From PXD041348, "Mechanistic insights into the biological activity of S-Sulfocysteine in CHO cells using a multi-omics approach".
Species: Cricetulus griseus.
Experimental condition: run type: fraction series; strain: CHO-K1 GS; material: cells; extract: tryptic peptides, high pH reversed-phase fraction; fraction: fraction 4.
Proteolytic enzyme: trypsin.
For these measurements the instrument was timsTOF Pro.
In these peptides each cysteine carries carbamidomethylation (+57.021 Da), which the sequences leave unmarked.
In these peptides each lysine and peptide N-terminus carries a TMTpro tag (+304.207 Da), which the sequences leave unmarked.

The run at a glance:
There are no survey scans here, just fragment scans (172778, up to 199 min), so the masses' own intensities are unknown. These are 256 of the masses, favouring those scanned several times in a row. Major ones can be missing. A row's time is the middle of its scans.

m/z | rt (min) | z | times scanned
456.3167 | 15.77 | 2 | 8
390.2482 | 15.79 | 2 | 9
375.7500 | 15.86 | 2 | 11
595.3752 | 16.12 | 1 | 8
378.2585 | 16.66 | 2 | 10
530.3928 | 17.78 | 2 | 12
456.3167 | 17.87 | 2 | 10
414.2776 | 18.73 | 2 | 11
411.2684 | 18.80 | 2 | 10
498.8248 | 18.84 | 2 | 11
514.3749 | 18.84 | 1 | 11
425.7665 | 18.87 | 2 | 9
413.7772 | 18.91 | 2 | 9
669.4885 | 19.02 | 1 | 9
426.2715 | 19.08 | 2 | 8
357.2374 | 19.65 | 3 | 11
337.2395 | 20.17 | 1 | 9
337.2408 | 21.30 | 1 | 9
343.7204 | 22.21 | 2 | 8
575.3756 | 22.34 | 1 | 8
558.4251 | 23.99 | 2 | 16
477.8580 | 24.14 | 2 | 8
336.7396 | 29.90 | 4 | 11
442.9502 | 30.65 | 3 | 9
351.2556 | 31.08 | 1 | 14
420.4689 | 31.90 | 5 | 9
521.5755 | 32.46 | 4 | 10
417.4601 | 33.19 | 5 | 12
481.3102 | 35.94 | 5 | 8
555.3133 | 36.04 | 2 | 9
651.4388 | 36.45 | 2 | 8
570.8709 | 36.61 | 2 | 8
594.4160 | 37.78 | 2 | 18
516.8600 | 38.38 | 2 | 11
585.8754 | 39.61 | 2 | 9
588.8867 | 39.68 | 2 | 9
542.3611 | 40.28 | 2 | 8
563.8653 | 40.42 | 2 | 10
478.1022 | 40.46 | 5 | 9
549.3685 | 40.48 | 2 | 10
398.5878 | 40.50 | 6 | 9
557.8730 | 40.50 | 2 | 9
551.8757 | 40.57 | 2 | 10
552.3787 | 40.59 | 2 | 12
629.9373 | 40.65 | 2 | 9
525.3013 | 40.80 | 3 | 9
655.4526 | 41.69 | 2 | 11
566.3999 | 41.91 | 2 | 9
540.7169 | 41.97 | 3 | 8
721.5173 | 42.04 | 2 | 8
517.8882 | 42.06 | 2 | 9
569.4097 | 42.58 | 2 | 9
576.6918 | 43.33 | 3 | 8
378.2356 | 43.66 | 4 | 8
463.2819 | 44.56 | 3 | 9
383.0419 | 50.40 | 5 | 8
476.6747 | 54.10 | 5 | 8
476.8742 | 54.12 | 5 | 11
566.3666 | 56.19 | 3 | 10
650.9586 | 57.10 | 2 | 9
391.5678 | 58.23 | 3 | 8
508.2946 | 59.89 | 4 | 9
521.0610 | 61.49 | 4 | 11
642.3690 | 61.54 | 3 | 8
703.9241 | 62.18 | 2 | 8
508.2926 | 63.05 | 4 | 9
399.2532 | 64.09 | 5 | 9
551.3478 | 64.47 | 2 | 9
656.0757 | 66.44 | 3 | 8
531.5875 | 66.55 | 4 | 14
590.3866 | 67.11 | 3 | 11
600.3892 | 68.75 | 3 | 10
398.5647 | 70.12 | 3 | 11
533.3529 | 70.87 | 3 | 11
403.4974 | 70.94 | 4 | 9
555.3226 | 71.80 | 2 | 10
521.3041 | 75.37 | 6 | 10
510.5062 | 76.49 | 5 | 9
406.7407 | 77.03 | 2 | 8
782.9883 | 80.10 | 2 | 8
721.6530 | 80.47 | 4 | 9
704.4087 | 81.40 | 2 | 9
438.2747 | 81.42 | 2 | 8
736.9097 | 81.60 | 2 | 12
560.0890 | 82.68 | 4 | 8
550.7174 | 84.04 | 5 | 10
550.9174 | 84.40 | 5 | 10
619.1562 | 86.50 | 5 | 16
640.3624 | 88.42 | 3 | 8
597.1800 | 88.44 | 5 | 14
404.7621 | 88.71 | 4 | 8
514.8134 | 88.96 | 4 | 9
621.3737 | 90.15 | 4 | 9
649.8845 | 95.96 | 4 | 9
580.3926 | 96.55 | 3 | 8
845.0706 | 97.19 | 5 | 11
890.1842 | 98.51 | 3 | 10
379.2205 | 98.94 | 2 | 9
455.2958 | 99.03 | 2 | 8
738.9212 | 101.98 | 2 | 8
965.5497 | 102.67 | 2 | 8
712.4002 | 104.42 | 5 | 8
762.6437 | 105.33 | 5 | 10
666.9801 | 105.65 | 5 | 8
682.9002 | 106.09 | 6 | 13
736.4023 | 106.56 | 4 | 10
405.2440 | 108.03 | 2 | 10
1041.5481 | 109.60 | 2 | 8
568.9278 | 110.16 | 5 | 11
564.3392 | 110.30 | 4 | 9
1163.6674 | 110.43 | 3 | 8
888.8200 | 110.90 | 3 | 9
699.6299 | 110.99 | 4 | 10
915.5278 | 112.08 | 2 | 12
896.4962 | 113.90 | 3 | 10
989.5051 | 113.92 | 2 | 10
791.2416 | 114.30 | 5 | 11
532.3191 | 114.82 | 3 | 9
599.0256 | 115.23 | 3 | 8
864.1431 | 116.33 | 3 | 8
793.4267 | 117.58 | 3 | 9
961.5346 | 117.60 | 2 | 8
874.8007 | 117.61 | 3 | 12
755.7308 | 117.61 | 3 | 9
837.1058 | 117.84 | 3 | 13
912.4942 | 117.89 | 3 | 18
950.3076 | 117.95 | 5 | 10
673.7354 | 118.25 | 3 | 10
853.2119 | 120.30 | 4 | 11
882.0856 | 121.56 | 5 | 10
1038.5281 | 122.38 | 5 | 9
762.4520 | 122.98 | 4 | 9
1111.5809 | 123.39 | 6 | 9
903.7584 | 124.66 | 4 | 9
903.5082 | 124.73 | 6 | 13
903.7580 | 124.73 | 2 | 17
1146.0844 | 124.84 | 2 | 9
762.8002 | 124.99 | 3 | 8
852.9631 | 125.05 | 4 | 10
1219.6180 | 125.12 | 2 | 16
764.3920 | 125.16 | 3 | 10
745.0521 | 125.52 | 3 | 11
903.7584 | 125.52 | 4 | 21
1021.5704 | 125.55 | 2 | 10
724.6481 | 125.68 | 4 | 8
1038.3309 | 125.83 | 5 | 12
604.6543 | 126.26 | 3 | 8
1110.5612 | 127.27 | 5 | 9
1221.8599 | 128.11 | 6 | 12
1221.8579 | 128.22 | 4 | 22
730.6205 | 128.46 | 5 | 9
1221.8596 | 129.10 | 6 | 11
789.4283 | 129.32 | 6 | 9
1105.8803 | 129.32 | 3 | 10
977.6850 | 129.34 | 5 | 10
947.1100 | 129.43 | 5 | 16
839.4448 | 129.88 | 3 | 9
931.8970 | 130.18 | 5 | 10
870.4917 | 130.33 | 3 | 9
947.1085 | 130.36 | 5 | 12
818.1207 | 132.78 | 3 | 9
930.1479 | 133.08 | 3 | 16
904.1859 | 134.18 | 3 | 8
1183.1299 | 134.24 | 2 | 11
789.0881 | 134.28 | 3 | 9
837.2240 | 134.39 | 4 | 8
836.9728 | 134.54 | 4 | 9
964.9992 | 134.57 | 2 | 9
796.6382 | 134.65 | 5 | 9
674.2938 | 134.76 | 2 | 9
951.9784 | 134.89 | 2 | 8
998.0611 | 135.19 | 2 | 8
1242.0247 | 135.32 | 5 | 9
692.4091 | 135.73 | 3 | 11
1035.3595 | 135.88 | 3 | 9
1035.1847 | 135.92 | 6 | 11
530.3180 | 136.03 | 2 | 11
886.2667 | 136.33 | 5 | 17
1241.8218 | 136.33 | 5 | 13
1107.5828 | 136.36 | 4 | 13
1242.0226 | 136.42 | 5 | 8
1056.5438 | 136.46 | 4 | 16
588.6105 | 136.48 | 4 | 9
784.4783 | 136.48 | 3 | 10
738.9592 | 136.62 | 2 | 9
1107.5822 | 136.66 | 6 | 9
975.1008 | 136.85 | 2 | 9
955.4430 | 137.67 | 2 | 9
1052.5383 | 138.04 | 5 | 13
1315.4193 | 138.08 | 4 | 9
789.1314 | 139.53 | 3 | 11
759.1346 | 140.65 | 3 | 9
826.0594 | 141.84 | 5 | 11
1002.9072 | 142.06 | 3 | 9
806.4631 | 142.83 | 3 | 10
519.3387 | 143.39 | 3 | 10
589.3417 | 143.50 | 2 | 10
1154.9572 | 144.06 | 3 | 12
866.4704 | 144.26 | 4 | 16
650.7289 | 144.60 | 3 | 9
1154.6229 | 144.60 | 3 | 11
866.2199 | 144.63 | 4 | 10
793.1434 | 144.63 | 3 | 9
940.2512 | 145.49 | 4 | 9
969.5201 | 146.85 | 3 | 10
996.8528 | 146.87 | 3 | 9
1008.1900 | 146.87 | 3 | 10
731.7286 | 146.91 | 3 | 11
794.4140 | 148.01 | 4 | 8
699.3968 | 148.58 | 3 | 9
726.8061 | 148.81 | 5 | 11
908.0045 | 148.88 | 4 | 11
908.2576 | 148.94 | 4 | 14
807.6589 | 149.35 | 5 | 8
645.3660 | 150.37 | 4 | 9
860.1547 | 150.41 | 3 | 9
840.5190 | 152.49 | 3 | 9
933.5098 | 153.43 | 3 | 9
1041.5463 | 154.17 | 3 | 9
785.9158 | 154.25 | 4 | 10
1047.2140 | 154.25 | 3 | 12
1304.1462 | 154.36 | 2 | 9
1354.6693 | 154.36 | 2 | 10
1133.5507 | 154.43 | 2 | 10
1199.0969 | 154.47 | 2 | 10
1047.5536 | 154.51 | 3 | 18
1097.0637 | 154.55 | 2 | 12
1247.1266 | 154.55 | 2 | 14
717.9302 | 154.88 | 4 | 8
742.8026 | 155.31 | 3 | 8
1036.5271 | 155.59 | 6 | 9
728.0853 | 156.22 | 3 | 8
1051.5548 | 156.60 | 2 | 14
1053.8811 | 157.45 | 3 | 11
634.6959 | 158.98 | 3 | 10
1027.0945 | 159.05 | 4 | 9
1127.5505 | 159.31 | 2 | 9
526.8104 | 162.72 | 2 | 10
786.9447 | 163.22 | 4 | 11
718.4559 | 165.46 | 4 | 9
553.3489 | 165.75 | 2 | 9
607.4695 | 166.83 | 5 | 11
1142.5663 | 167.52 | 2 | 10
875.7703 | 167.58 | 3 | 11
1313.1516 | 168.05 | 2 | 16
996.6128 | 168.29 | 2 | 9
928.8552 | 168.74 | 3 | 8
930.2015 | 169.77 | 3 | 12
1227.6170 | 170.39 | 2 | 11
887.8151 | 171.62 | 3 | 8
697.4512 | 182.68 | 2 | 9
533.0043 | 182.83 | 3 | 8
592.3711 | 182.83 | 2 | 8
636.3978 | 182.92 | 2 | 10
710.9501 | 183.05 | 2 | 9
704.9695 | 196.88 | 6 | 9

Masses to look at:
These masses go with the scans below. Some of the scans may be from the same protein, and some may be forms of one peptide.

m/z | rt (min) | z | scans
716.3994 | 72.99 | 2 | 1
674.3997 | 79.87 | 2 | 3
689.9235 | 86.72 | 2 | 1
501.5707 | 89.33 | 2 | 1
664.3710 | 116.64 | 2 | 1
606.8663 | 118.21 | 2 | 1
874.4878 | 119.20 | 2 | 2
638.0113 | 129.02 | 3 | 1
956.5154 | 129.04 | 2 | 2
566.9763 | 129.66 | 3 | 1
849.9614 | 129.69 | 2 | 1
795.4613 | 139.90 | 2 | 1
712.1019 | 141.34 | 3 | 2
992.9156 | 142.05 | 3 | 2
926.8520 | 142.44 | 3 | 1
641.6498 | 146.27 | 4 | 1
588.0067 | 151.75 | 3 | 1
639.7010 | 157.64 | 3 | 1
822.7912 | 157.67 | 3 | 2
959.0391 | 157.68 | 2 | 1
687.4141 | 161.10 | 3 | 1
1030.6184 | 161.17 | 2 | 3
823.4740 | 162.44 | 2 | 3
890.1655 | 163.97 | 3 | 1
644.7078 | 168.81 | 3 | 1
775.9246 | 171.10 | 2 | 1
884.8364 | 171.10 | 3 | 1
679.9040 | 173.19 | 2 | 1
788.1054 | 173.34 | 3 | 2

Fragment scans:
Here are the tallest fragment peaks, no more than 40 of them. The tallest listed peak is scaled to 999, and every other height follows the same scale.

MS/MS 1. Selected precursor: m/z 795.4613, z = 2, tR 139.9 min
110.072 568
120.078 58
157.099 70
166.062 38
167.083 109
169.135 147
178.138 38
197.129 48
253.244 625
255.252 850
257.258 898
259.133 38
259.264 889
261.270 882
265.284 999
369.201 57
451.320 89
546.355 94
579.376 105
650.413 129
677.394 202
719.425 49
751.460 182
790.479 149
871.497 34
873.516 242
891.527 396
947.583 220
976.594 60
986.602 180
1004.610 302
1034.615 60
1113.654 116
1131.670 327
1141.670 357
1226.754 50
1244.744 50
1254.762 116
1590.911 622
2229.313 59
Labelled peaks: 120.078: immonium F | 451.320: y1 | 719.425: b4 | 871.497: y4
Potential peptides:
1. SDLVSWFK (90%)
Protein: Nardilysin (Nrdc, A0A8C2MUW3)

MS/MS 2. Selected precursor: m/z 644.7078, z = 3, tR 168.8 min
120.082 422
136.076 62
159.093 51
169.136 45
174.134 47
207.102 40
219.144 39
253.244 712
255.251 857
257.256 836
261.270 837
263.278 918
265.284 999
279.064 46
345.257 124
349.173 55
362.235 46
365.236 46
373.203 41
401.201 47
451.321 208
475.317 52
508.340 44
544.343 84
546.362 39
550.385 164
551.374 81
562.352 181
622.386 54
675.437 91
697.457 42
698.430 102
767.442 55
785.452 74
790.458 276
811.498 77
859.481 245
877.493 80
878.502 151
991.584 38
Labelled peaks: 120.082: immonium F | 362.235: b1 | 451.321: y1 | 475.317: b2 | 544.343: b3-H2O | 550.385: y2 | 562.352: b3 | 675.437: b4 | 697.457: y3 | 790.458: b5 | 811.498: y4 | 859.481: b6-H2O | 877.493: b6
Potential peptides:
1. GLSLDSLMNFVK (99%)
Protein: Nardilysin (Nrdc, A0A8C2MUW3)

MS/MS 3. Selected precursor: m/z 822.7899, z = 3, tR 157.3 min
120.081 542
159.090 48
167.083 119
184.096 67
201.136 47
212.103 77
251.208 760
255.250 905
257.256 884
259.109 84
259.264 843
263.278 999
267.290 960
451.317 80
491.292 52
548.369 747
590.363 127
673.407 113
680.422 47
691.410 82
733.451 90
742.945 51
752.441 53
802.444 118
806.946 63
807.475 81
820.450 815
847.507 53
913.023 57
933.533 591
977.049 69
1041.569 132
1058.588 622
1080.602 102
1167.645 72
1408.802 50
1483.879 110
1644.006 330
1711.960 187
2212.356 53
Labelled peaks: 120.081: immonium F | 159.090: immonium W | 451.317: y1 | 491.292: b1 | 548.369: y2 | 590.363: b2 | 673.407: b3-H2O | 691.410: b3 | 733.451: y4 | 802.444: b4-H2O | 820.450: b4 | 847.507: y5 | 933.533: b5 | 1041.569: y7-NH3 | 1058.588: y7 | 1080.602: b6 | 1167.645: b7
Potential peptides:
1. WVTEIFSQIPNNGQPK (99%)
Protein: Nardilysin (Nrdc, A0A8C2MUW3)

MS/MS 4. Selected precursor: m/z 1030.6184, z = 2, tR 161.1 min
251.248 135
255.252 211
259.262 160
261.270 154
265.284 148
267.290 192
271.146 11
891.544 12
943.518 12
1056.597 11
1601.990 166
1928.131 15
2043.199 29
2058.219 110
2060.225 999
Labelled peaks: 891.544: y5 | 943.518: b5 | 1056.597: b6 | 1601.990: b8 | 2060.225: prec
Potential peptides:
1. TYFNILIKPETL (90%)
Protein: Nardilysin (Nrdc, A0A8C2MUW3)

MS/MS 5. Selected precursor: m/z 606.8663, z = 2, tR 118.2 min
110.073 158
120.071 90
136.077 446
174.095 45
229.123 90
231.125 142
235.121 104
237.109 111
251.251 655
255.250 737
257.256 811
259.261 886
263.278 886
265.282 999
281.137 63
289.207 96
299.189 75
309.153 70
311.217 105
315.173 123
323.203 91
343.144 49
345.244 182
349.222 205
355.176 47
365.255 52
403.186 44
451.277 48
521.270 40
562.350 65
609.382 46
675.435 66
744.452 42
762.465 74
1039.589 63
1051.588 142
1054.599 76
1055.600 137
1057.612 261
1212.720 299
Labelled peaks: 136.077: immonium Y | 521.270: y4-NH3 | 562.350: b3 | 675.435: b4 | 744.452: b5-H2O | 762.465: b5 | 1212.720: prec
Potential peptides:
1. GSILSYLR (85%)
Protein: Nardilysin (Nrdc, A0A8C2MUW3)

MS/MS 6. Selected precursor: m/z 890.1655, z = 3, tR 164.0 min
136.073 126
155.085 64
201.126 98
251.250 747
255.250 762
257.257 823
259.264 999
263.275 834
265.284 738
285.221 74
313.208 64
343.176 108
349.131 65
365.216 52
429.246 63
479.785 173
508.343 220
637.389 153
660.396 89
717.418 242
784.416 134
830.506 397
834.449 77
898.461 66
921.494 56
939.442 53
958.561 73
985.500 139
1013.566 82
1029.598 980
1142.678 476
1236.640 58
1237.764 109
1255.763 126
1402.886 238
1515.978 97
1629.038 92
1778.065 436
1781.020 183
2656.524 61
Labelled peaks: 508.343: y2 | 637.389: y3 | 660.396: b3 | 717.418: b4 | 784.416: y4 | 830.506: b5 | 898.461: y5 | 921.494: y6-CH4SO | 958.561: b6 | 985.500: y6 | 1029.598: b7 | 1142.678: b8 | 1236.640: y9-CH4SO | 1237.764: b9-H2O | 1255.763: b9
Potential peptides:
1. LQNGLQALLISDLSNM(ox)EGK (99%)
Protein: Nardilysin (Nrdc, A0A8C2MUW3)

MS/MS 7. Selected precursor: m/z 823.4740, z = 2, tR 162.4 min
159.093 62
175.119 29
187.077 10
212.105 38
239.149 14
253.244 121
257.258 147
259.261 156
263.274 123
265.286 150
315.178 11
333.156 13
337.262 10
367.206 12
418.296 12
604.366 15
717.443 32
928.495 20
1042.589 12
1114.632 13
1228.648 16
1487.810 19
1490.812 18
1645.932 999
Labelled peaks: 159.093: immonium W | 175.119: y1 | 418.296: b1 | 604.366: b3 | 717.443: b4 | 1042.589: y8 | 1114.632: b7 | 1228.648: y10 | 1645.932: prec
Potential peptides:
1. LGELPNWILMR (90%)
Protein: ATP synthase F(0) complex subunit f, mitochondrial (I79_017884, G3I383)

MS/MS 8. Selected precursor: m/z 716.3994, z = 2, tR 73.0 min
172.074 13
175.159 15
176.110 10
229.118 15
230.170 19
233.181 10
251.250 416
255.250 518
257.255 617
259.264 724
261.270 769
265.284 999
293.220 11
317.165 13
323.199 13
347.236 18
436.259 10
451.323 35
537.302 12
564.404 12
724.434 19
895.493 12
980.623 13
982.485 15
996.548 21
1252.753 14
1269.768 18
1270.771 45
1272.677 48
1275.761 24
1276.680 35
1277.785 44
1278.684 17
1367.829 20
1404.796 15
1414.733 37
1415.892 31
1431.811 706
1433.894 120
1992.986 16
Labelled peaks: 436.259: b1 | 451.323: y1 | 537.302: b2 | 564.404: y2 | 724.434: y3 | 895.493: y5 | 996.548: y6
Potential peptides:
1. MTGNCLK (85%)
2. MTNGCLK (5%)
The evidence is split between these peptides.
Protein: Ribosome biogenesis protein BRX1 homolog (Brix1, G3HKF6)

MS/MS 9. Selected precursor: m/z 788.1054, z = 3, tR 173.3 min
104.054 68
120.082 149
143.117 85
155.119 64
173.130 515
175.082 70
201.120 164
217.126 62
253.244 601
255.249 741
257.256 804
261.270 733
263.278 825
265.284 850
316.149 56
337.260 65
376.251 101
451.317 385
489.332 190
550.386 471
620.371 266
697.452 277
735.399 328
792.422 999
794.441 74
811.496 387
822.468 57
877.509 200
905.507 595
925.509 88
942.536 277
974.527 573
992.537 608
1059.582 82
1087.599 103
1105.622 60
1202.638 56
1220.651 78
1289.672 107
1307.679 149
Against scan 2, this peptide measures about 430.19 Da heavier. Shared peaks include that scan's y1, y2, y3 and y4. Moved by the same mass: scan 2's b1 to 792.422 (b5 here), b2 to 905.507 (b6 here), b3 to 992.537 (b7 here), b4 to 1105.622 (b8 here), b5 to 1220.651 (b9 here).
Labelled peaks: 104.054: immonium M | 120.082: immonium F | 316.149: internal-SLD | 376.251: b1 | 451.317: y1 | 489.332: b2 | 550.386: y2 | 620.371: b3 | 697.452: y3 | 735.399: b4 | 792.422: b5 | 811.496: y4 | 877.509: a6 | 905.507: b6 | 925.509: y5-NH3 | 942.536: y5 | 974.527: b7-H2O | 992.537: b7 | 1087.599: b8-H2O | 1105.622: b8 | 1202.638: b9-H2O | 1220.651: b9 | 1289.672: b10-H2O | 1307.679: b10
Potential peptides:
1. ALMDGLSLDSLMNFVK (99%)
Protein: Nardilysin (Nrdc, A0A8C2MUW3)

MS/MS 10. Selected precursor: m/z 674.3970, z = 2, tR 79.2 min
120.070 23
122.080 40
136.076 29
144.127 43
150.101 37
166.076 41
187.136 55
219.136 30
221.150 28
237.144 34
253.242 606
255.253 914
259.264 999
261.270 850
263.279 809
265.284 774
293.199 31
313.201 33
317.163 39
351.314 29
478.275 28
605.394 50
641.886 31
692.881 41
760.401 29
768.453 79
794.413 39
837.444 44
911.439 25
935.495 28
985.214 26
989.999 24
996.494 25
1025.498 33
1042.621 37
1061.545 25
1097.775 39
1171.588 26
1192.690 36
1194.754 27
Labelled peaks: 136.076: immonium Y | 605.394: y3 | 768.453: y4
Potential peptides:
1. GAFYGPK (35%)
Protein: threonine--tRNA ligase (Tars1, G3HIQ0), if the peptide is right

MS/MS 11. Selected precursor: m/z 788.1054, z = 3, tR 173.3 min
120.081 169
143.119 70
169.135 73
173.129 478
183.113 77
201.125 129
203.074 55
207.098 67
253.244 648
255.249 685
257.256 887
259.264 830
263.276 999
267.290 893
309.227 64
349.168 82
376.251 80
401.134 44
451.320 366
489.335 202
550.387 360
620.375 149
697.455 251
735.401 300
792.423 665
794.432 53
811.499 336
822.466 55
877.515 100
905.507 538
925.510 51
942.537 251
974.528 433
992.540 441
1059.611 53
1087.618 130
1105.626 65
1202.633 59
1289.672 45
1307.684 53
Same precursor as scan 9 and at about the same time. Recurring here: that scan's b7, b8, b10, y1, y2, y3, y4 and y5.
Labelled peaks: 120.081: immonium F | 173.129: internal-LS-CO | 183.113: internal-LS-H2O | 201.125: internal-LS | 376.251: b1 | 451.320: y1 | 489.335: b2 | 550.387: y2 | 620.375: b3 | 697.455: y3 | 735.401: b4 | 792.423: b5 | 811.499: y4 | 877.515: a6 | 905.507: b6 | 925.510: y5-NH3 | 942.537: y5 | 974.528: b7-H2O | 992.540: b7 | 1087.618: b8-H2O | 1105.626: b8 | 1202.633: b9-H2O | 1289.672: b10-H2O | 1307.684: b10
Potential peptides:
1. ALMDGLSLDSLMNFVK (99%)
Protein: Nardilysin (Nrdc, A0A8C2MUW3)

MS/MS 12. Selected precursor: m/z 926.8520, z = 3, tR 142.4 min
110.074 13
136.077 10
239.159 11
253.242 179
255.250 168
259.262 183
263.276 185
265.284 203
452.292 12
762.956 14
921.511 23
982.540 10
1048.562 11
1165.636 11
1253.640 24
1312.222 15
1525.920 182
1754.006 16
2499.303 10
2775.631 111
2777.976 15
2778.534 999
Labelled peaks: 1253.640: b8 | 1525.920: y8 | 1754.006: y10 | 2778.534: prec
Potential peptides:
1. FMVDIDLDPGCTLNKK (60%)
Protein: threonine--tRNA ligase (Tars1, G3HIQ0), if the peptide is right

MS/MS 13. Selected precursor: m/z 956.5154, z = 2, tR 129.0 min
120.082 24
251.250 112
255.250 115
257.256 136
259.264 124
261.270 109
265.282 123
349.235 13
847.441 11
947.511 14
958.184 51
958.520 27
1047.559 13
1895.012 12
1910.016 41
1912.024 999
Labelled peaks: 120.082: immonium F | 847.441: y7 | 947.511: prec-H2O²⁺ | 1047.559: y9 | 1912.024: prec
Potential peptides:
1. GFQEVVTPNIFNSR (60%)
Protein: threonine--tRNA ligase (Tars1, G3HIQ0), if the peptide is right

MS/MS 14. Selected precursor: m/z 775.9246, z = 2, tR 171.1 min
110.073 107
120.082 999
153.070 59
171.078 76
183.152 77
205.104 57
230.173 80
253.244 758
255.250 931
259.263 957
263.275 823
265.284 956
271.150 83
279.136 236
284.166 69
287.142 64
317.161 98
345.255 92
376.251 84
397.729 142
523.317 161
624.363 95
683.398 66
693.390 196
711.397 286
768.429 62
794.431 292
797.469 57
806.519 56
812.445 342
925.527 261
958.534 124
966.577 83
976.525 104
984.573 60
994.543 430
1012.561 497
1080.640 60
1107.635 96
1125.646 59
Labelled peaks: 120.082: immonium F | 279.136: y2 | 376.251: b1 | 523.317: b2 | 624.363: b3 | 683.398: a4 | 693.390: b4-H2O | 711.397: b4 | 794.431: b5-H2O | 812.445: b5 | 925.527: b6 | 994.543: b7-H2O | 1012.561: b7 | 1107.635: b8-H2O | 1125.646: b8
Potential peptides:
1. AFTSTLSLFPY (99%)
Protein: Nardilysin (Nrdc, A0A8C2MUW3)

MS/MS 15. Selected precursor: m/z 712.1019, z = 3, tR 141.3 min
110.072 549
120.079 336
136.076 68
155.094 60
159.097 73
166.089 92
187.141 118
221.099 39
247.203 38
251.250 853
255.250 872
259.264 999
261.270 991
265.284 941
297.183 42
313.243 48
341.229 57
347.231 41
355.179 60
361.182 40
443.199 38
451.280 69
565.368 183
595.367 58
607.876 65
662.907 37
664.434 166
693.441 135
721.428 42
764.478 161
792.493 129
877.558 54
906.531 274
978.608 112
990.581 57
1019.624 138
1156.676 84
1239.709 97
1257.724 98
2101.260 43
Labelled peaks: 110.072: immonium H | 120.079: immonium F | 347.231: y3²⁺ | 565.368: b2 | 662.907: y9-H2O²⁺ | 664.434: b3 | 693.441: y3 | 721.428: b10²⁺ | 764.478: y4 | 792.493: b4 | 877.558: y5 | 906.531: b5 | 978.608: y6 | 1019.624: b6 | 1156.676: b7 | 1239.709: b8-H2O | 1257.724: b8
Potential peptides:
1. FLVQNIHTLAELK (99%)
Protein: Ribosome biogenesis protein BRX1 homolog (Brix1, G3HKF6)

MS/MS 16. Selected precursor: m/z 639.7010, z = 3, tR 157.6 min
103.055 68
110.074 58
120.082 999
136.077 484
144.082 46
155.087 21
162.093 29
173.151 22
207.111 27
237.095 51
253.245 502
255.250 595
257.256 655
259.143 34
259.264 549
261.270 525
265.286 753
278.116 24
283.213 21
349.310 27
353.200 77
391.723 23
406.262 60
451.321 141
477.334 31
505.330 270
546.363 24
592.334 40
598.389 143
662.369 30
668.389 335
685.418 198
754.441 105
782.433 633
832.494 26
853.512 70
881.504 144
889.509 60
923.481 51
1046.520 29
Labelled peaks: 120.082: immonium F | 136.077: immonium Y | 406.262: b1 | 451.321: y1 | 477.334: a2 | 505.330: b2 | 598.389: y2 | 668.389: b3 | 685.418: y3 | 754.441: a4 | 782.433: b4 | 832.494: y4 | 853.512: a5 | 881.504: b5 | 889.509: y5
Potential peptides:
1. TVYNVFGFSFK (99%)
Protein: threonine--tRNA ligase (Tars1, G3HIQ0)

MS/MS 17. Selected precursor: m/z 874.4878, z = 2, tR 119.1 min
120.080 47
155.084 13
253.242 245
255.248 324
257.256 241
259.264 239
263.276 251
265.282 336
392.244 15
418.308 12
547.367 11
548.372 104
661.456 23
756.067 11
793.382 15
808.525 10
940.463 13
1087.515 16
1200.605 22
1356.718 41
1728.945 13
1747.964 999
Labelled peaks: 120.080: immonium F | 392.244: b1 | 548.372: y2 | 661.456: y3 | 793.382: b5 | 808.525: y4 | 1087.515: b7 | 1200.605: b8 | 1356.718: y9 | 1747.964: prec
Potential peptides:
1. SPGSCFFLPK (90%)
Protein: threonine--tRNA ligase (Tars1, G3HIQ0)

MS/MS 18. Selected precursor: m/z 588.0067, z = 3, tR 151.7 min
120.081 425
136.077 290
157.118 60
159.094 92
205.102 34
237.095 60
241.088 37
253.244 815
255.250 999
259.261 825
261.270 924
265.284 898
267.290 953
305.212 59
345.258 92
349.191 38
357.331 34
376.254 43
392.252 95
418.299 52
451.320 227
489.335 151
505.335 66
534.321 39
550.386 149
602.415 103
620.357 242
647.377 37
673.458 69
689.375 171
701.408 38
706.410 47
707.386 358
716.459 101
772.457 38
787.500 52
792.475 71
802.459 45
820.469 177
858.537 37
Relative to scan 2, this peptide measures about 170.10 Da lighter. Recurring here: that scan's y1 and y2. Shifted by that mass: that scan's b3 to 392.252 (b1 here), b4 to 505.335 (b2 here), b5 to 620.357 (b3 here), b6 to 707.386 (b4 here).
Labelled peaks: 120.081: immonium F | 305.212: cleaved tag | 392.252: b1 | 451.320: y1 | 505.335: b2 | 550.386: y2 | 620.357: b3 | 689.375: b4-H2O | 707.386: b4 | 792.475: a5 | 802.459: b5-H2O | 820.469: b5
Potential peptides:
1. SLDSLMNFVK (99%)
Protein: Nardilysin (Nrdc, A0A8C2MUW3)

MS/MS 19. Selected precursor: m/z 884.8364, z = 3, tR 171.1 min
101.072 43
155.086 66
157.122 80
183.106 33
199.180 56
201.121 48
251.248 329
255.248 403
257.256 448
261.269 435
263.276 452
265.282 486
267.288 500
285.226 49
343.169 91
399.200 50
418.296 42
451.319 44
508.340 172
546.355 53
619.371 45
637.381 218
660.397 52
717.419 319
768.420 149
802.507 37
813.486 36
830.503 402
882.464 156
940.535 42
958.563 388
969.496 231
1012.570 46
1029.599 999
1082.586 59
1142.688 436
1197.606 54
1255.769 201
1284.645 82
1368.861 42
Against scan 6, the neutral mass is about 15.99 Da lighter. The peaks in common include scan 6's b4, b5, b6, b7, b8, b9, y2 and y3. Moved by the same mass: scan 6's y4 to 768.420, y5 to 882.464, y6 to 969.496.
Labelled peaks: 101.072: immonium Q | 201.121: internal-IS | 418.296: b1 | 451.319: y1 | 508.340: y2 | 546.355: b2 | 619.371: y3-H2O | 637.381: y3 | 660.397: b3 | 717.419: b4 | 768.420: y4 | 802.507: a5 | 830.503: b5 | 882.464: y5 | 958.563: b6 | 969.496: y6 | 1012.570: b7-NH3 | 1029.599: b7 | 1082.586: y7 | 1142.688: b8 | 1197.606: y8 | 1255.769: b9 | 1284.645: y9 | 1368.861: b10
Potential peptides:
1. LQNGLQALLISDLSNMEGK (99%)
Protein: Nardilysin (Nrdc, A0A8C2MUW3)

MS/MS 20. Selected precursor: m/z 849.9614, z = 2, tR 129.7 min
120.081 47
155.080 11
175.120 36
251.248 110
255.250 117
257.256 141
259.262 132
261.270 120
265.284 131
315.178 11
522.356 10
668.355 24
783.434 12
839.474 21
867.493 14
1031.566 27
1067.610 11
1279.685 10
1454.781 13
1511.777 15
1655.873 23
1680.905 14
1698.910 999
Labelled peaks: 120.081: immonium F | 175.120: y1 | 668.355: b3 | 1031.566: y10 | 1279.685: y12 | 1698.910: prec
Potential peptides:
1. DFTPSGIVGAFQR (90%)
Protein: ATP synthase F(0) complex subunit f, mitochondrial (I79_017884, G3I383)

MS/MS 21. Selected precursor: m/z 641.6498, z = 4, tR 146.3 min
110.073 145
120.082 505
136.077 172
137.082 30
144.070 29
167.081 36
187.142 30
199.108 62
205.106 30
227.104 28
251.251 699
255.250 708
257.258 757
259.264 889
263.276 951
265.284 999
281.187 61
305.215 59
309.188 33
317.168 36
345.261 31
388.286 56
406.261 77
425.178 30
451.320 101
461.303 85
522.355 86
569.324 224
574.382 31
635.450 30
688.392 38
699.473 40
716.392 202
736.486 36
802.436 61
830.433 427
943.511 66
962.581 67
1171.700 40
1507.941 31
Labelled peaks: 120.082: immonium F | 136.077: immonium Y | 137.082: immonium Y 13C | 305.215: cleaved tag | 406.261: b1 | 425.178: internal-YFN | 451.320: y1 | 522.355: y2 | 569.324: b2 | 688.392: a3 | 716.392: b3 | 736.486: y4 | 802.436: a4 | 830.433: b4 | 943.511: b5 | 962.581: y6
Potential peptides:
1. TYFNILIKPETLAK (99%)
Protein: Nardilysin (Nrdc, A0A8C2MUW3)

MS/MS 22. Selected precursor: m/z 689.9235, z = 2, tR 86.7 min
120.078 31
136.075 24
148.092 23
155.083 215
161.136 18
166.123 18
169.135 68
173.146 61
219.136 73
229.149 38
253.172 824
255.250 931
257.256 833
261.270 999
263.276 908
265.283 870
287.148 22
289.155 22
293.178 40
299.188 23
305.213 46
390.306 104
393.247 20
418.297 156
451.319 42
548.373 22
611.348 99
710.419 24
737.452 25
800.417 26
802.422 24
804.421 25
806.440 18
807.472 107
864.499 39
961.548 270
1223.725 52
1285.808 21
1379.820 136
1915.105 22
Labelled peaks: 305.213: cleaved tag | 390.306: a1 | 418.297: b1 | 451.319: y1 | 611.348: y2 | 710.419: y3 | 807.472: y4 | 864.499: y5 | 961.548: y6
Potential peptides:
1. IPGPVCK (90%)
Protein: Ribosome biogenesis protein BRX1 homolog (Brix1, G3HKF6)

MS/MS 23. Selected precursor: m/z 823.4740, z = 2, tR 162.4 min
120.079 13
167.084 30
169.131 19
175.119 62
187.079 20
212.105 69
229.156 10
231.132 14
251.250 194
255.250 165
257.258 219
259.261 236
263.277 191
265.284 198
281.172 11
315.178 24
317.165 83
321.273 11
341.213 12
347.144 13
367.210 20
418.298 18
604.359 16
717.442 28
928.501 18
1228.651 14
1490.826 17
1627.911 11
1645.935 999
Labelled peaks: 175.119: y1 | 418.298: b1 | 604.359: b3 | 717.442: b4 | 1228.651: y10 | 1645.935: prec
Potential peptides:
1. LGELPNWILMR (45%)
2. LGELLHQGRYR (45%)
The evidence is split between these peptides.
Protein: ATP synthase F(0) complex subunit f, mitochondrial (I79_017884, G3I383), if the peptide is right

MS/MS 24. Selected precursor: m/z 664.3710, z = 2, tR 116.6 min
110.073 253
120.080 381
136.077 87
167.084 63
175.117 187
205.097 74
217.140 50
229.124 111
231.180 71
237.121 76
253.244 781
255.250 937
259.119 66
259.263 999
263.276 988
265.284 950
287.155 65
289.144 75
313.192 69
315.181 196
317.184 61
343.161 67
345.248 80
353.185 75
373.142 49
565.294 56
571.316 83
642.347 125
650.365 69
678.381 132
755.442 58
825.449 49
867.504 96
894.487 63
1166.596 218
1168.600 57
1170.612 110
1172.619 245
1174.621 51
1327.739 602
Labelled peaks: 120.080: immonium F | 175.117: y1 | 565.294: b2 | 650.365: y6 | 678.381: b3 | 825.449: b4 | 894.487: y8 | 1327.739: prec
Potential peptides:
1. EMLFGSLAR (75%)
Protein: Nardilysin (Nrdc, A0A8C2MUW3), if the peptide is right

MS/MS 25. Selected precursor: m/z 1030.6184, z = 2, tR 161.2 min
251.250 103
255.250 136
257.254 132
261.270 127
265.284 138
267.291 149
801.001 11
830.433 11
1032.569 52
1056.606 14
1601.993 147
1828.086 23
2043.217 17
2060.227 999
Labelled peaks: 830.433: b4 | 1056.606: b6 | 1601.993: b8 | 1828.086: b10 | 2060.227: prec
Potential peptides:
1. TYFNILIKPETL (90%)
Protein: Nardilysin (Nrdc, A0A8C2MUW3)

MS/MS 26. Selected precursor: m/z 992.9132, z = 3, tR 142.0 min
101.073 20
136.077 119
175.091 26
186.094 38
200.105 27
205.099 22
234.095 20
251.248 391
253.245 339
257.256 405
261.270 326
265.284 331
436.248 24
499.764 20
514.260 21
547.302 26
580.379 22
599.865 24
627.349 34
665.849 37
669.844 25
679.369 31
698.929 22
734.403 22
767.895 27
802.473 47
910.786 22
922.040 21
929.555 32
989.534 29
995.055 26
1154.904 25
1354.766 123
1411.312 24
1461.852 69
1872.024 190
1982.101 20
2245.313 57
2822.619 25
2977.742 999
Labelled peaks: 136.077: immonium Y | 599.865: y5²⁺ | 698.929: y7²⁺ | 802.473: b5
Potential peptides:
1. NAQLAQYNFILVVGEKEK (60%)
Protein: threonine--tRNA ligase (Tars1, G3HIQ0), if the peptide is right

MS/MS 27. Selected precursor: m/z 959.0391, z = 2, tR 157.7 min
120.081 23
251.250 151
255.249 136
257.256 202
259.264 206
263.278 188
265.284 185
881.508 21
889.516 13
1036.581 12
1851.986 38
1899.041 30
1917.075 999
Labelled peaks: 120.081: immonium F | 881.508: b5 | 889.516: y5 | 1036.581: y6 | 1917.075: prec
Potential peptides:
1. TVYNVFGFSFK (60%)
Protein: threonine--tRNA ligase (Tars1, G3HIQ0), if the peptide is right

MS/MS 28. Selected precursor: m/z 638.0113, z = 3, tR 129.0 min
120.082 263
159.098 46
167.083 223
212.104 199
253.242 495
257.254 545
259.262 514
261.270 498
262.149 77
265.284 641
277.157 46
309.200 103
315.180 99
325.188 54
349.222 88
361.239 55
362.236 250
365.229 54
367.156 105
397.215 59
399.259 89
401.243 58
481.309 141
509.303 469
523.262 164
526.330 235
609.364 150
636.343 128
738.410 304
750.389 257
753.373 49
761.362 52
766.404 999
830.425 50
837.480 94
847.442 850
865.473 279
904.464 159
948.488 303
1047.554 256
Labelled peaks: 120.082: immonium F | 212.104: internal-PN | 262.149: y2 | 325.188: internal-PNI | 362.236: b1 | 481.309: a2 | 509.303: b2 | 523.262: y4 | 609.364: a3 | 636.343: y5 | 738.410: a4 | 750.389: y6 | 766.404: b4 | 837.480: a5 | 847.442: y7 | 865.473: b5 | 948.488: y8 | 1047.554: y9
Potential peptides:
1. GFQEVVTPNIFNSR (99%)
Protein: threonine--tRNA ligase (Tars1, G3HIQ0)

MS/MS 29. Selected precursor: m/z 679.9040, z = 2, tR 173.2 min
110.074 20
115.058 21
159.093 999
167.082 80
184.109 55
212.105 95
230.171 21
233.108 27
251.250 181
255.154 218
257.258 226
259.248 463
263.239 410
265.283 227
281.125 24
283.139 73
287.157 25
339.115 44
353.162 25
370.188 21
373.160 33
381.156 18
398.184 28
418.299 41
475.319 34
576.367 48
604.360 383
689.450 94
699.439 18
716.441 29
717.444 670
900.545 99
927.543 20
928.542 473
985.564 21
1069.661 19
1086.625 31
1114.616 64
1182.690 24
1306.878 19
Against scan 7, this peptide measures about 287.14 Da lighter. Recurring here: scan 7's b1, b3, b4 and b7.
Labelled peaks: 159.093: immonium W | 398.184: internal-PNW | 418.299: b1 | 475.319: b2 | 576.367: a3 | 604.360: b3 | 689.450: a4 | 699.439: b4-H2O | 717.444: b4 | 900.545: a6 | 928.542: b6 | 1086.625: a7 | 1114.616: b7
Potential peptides:
1. LGELPNWIL (98%)
Protein: ATP synthase F(0) complex subunit f, mitochondrial (I79_017884, G3I383)

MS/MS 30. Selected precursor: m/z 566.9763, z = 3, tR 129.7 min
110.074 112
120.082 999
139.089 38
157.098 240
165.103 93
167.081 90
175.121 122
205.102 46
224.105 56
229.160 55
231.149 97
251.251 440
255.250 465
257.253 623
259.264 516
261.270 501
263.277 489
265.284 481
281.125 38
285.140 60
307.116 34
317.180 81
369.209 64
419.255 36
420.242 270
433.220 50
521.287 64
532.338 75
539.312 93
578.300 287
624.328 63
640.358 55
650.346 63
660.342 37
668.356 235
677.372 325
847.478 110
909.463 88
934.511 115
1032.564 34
Labelled peaks: 120.082: immonium F | 175.121: y1 | 420.242: b1 | 433.220: y3-NH3 | 521.287: y4 | 539.312: a2 | 578.300: y5 | 640.358: a3 | 650.346: b3-H2O | 660.342: y6-NH3 | 668.356: b3 | 677.372: y6 | 847.478: y8 | 909.463: b6 | 934.511: y9
Potential peptides:
1. DFTPSGIVGAFQR (99%)
Protein: ATP synthase F(0) complex subunit f, mitochondrial (I79_017884, G3I383)

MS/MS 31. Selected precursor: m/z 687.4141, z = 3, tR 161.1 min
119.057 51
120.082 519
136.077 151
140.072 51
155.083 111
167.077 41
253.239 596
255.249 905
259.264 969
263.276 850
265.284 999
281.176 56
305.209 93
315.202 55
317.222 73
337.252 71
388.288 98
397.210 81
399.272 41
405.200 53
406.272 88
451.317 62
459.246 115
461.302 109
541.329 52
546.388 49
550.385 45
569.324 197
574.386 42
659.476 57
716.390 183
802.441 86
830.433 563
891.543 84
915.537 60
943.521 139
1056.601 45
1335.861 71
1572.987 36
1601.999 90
Same neutral mass as scan 4, at another charge and at about the same time. Shared peaks include scan 4's b5, b6, b8 and y5.
Labelled peaks: 120.082: immonium F | 136.077: immonium Y | 459.246: y4 | 541.329: a2 | 569.324: b2 | 659.476: internal-LIK | 716.390: b3 | 802.441: a4 | 830.433: b4 | 891.543: y5 | 943.521: b5 | 1056.601: b6 | 1601.999: b8
Potential peptides:
1. TYFNILIKPETL (99%)
Protein: Nardilysin (Nrdc, A0A8C2MUW3)

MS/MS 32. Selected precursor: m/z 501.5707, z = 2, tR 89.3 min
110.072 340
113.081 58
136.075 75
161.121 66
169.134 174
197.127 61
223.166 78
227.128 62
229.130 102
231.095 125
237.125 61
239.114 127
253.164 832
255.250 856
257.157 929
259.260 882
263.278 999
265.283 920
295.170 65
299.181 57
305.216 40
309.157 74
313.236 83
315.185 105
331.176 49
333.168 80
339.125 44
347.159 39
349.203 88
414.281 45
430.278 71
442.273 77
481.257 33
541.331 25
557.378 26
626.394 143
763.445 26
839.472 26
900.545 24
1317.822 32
Labelled peaks: no ion series assigned
Potential peptides: no reliable match

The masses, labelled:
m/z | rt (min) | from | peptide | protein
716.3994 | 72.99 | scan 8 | MTGNCLK | Brix1
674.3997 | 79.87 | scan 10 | GAFYGPK (only a guess) | Tars1, if the peptide is right
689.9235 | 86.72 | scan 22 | IPGPVCK | Brix1
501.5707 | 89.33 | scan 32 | unknown | -
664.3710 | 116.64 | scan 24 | EMLFGSLAR (uncertain) | Nrdc, if the peptide is right
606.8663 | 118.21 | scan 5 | GSILSYLR | Nrdc
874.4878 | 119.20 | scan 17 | SPGSCFFLPK | Tars1
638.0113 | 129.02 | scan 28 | GFQEVVTPNIFNSR | Tars1
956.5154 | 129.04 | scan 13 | GFQEVVTPNIFNSR (uncertain) | Tars1, if the peptide is right
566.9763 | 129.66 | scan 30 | DFTPSGIVGAFQR | ATP synthase F(0) complex subunit f, mitochondrial (G3I383)
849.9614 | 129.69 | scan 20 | DFTPSGIVGAFQR | ATP synthase F(0) complex subunit f, mitochondrial (G3I383)
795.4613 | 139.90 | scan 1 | SDLVSWFK | Nrdc
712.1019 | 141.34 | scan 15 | FLVQNIHTLAELK | Brix1
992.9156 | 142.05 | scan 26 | NAQLAQYNFILVVGEKEK (uncertain) | Tars1, if the peptide is right
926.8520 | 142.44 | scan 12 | FMVDIDLDPGCTLNKK (uncertain) | Tars1, if the peptide is right
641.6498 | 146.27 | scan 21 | TYFNILIKPETLAK | Nrdc
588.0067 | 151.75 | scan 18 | SLDSLMNFVK | Nrdc
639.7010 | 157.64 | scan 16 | TVYNVFGFSFK | Tars1
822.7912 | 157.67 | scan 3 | WVTEIFSQIPNNGQPK | Nrdc
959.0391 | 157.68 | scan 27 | TVYNVFGFSFK (uncertain) | Tars1, if the peptide is right
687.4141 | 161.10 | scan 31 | TYFNILIKPETL | Nrdc
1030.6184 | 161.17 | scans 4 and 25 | TYFNILIKPETL | Nrdc
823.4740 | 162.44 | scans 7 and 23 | LGELPNWILMR | ATP synthase F(0) complex subunit f, mitochondrial (G3I383)
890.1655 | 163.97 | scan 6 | LQNGLQALLISDLSNM(ox)EGK | Nrdc
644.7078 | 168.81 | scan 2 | GLSLDSLMNFVK | Nrdc
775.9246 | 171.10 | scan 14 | AFTSTLSLFPY | Nrdc
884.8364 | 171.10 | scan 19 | LQNGLQALLISDLSNMEGK | Nrdc
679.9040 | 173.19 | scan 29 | LGELPNWIL | ATP synthase F(0) complex subunit f, mitochondrial (G3I383)
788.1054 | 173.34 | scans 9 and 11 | ALMDGLSLDSLMNFVK | Nrdc

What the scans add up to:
- Scans 1, 2, 3, 4, 5, 6, 9, 11, 14, 18, 19, 21, 25 and 31: 10 peptides of Nardilysin (Nrdc, A0A8C2MUW3). These scans cover residues 117-135, 455-470, 531-538, 861-874, 894-909, 1126-1133 and 1195-1205 of its 1210 residues. Scan 24 may belong here too.
- Scans 7, 20, 29 and 30: 3 peptides of ATP synthase F(0) complex subunit f, mitochondrial (I79_017884, G3I383). These scans cover residues 88-111 of its 171 residues. Scan 23 may belong here too.
- Scans 8, 15 and 22: 3 peptides of Ribosome biogenesis protein BRX1 homolog (Brix1, G3HKF6). These scans cover residues 47-53 and 141-160 of its 353 residues.
- Scans 16, 17 and 28: 3 peptides of threonine--tRNA ligase (Tars1, G3HIQ0). These scans cover residues 338-347, 367-380 and 484-494 of its 722 residues. Scans 10, 12, 13, 26 and 27 may belong here too.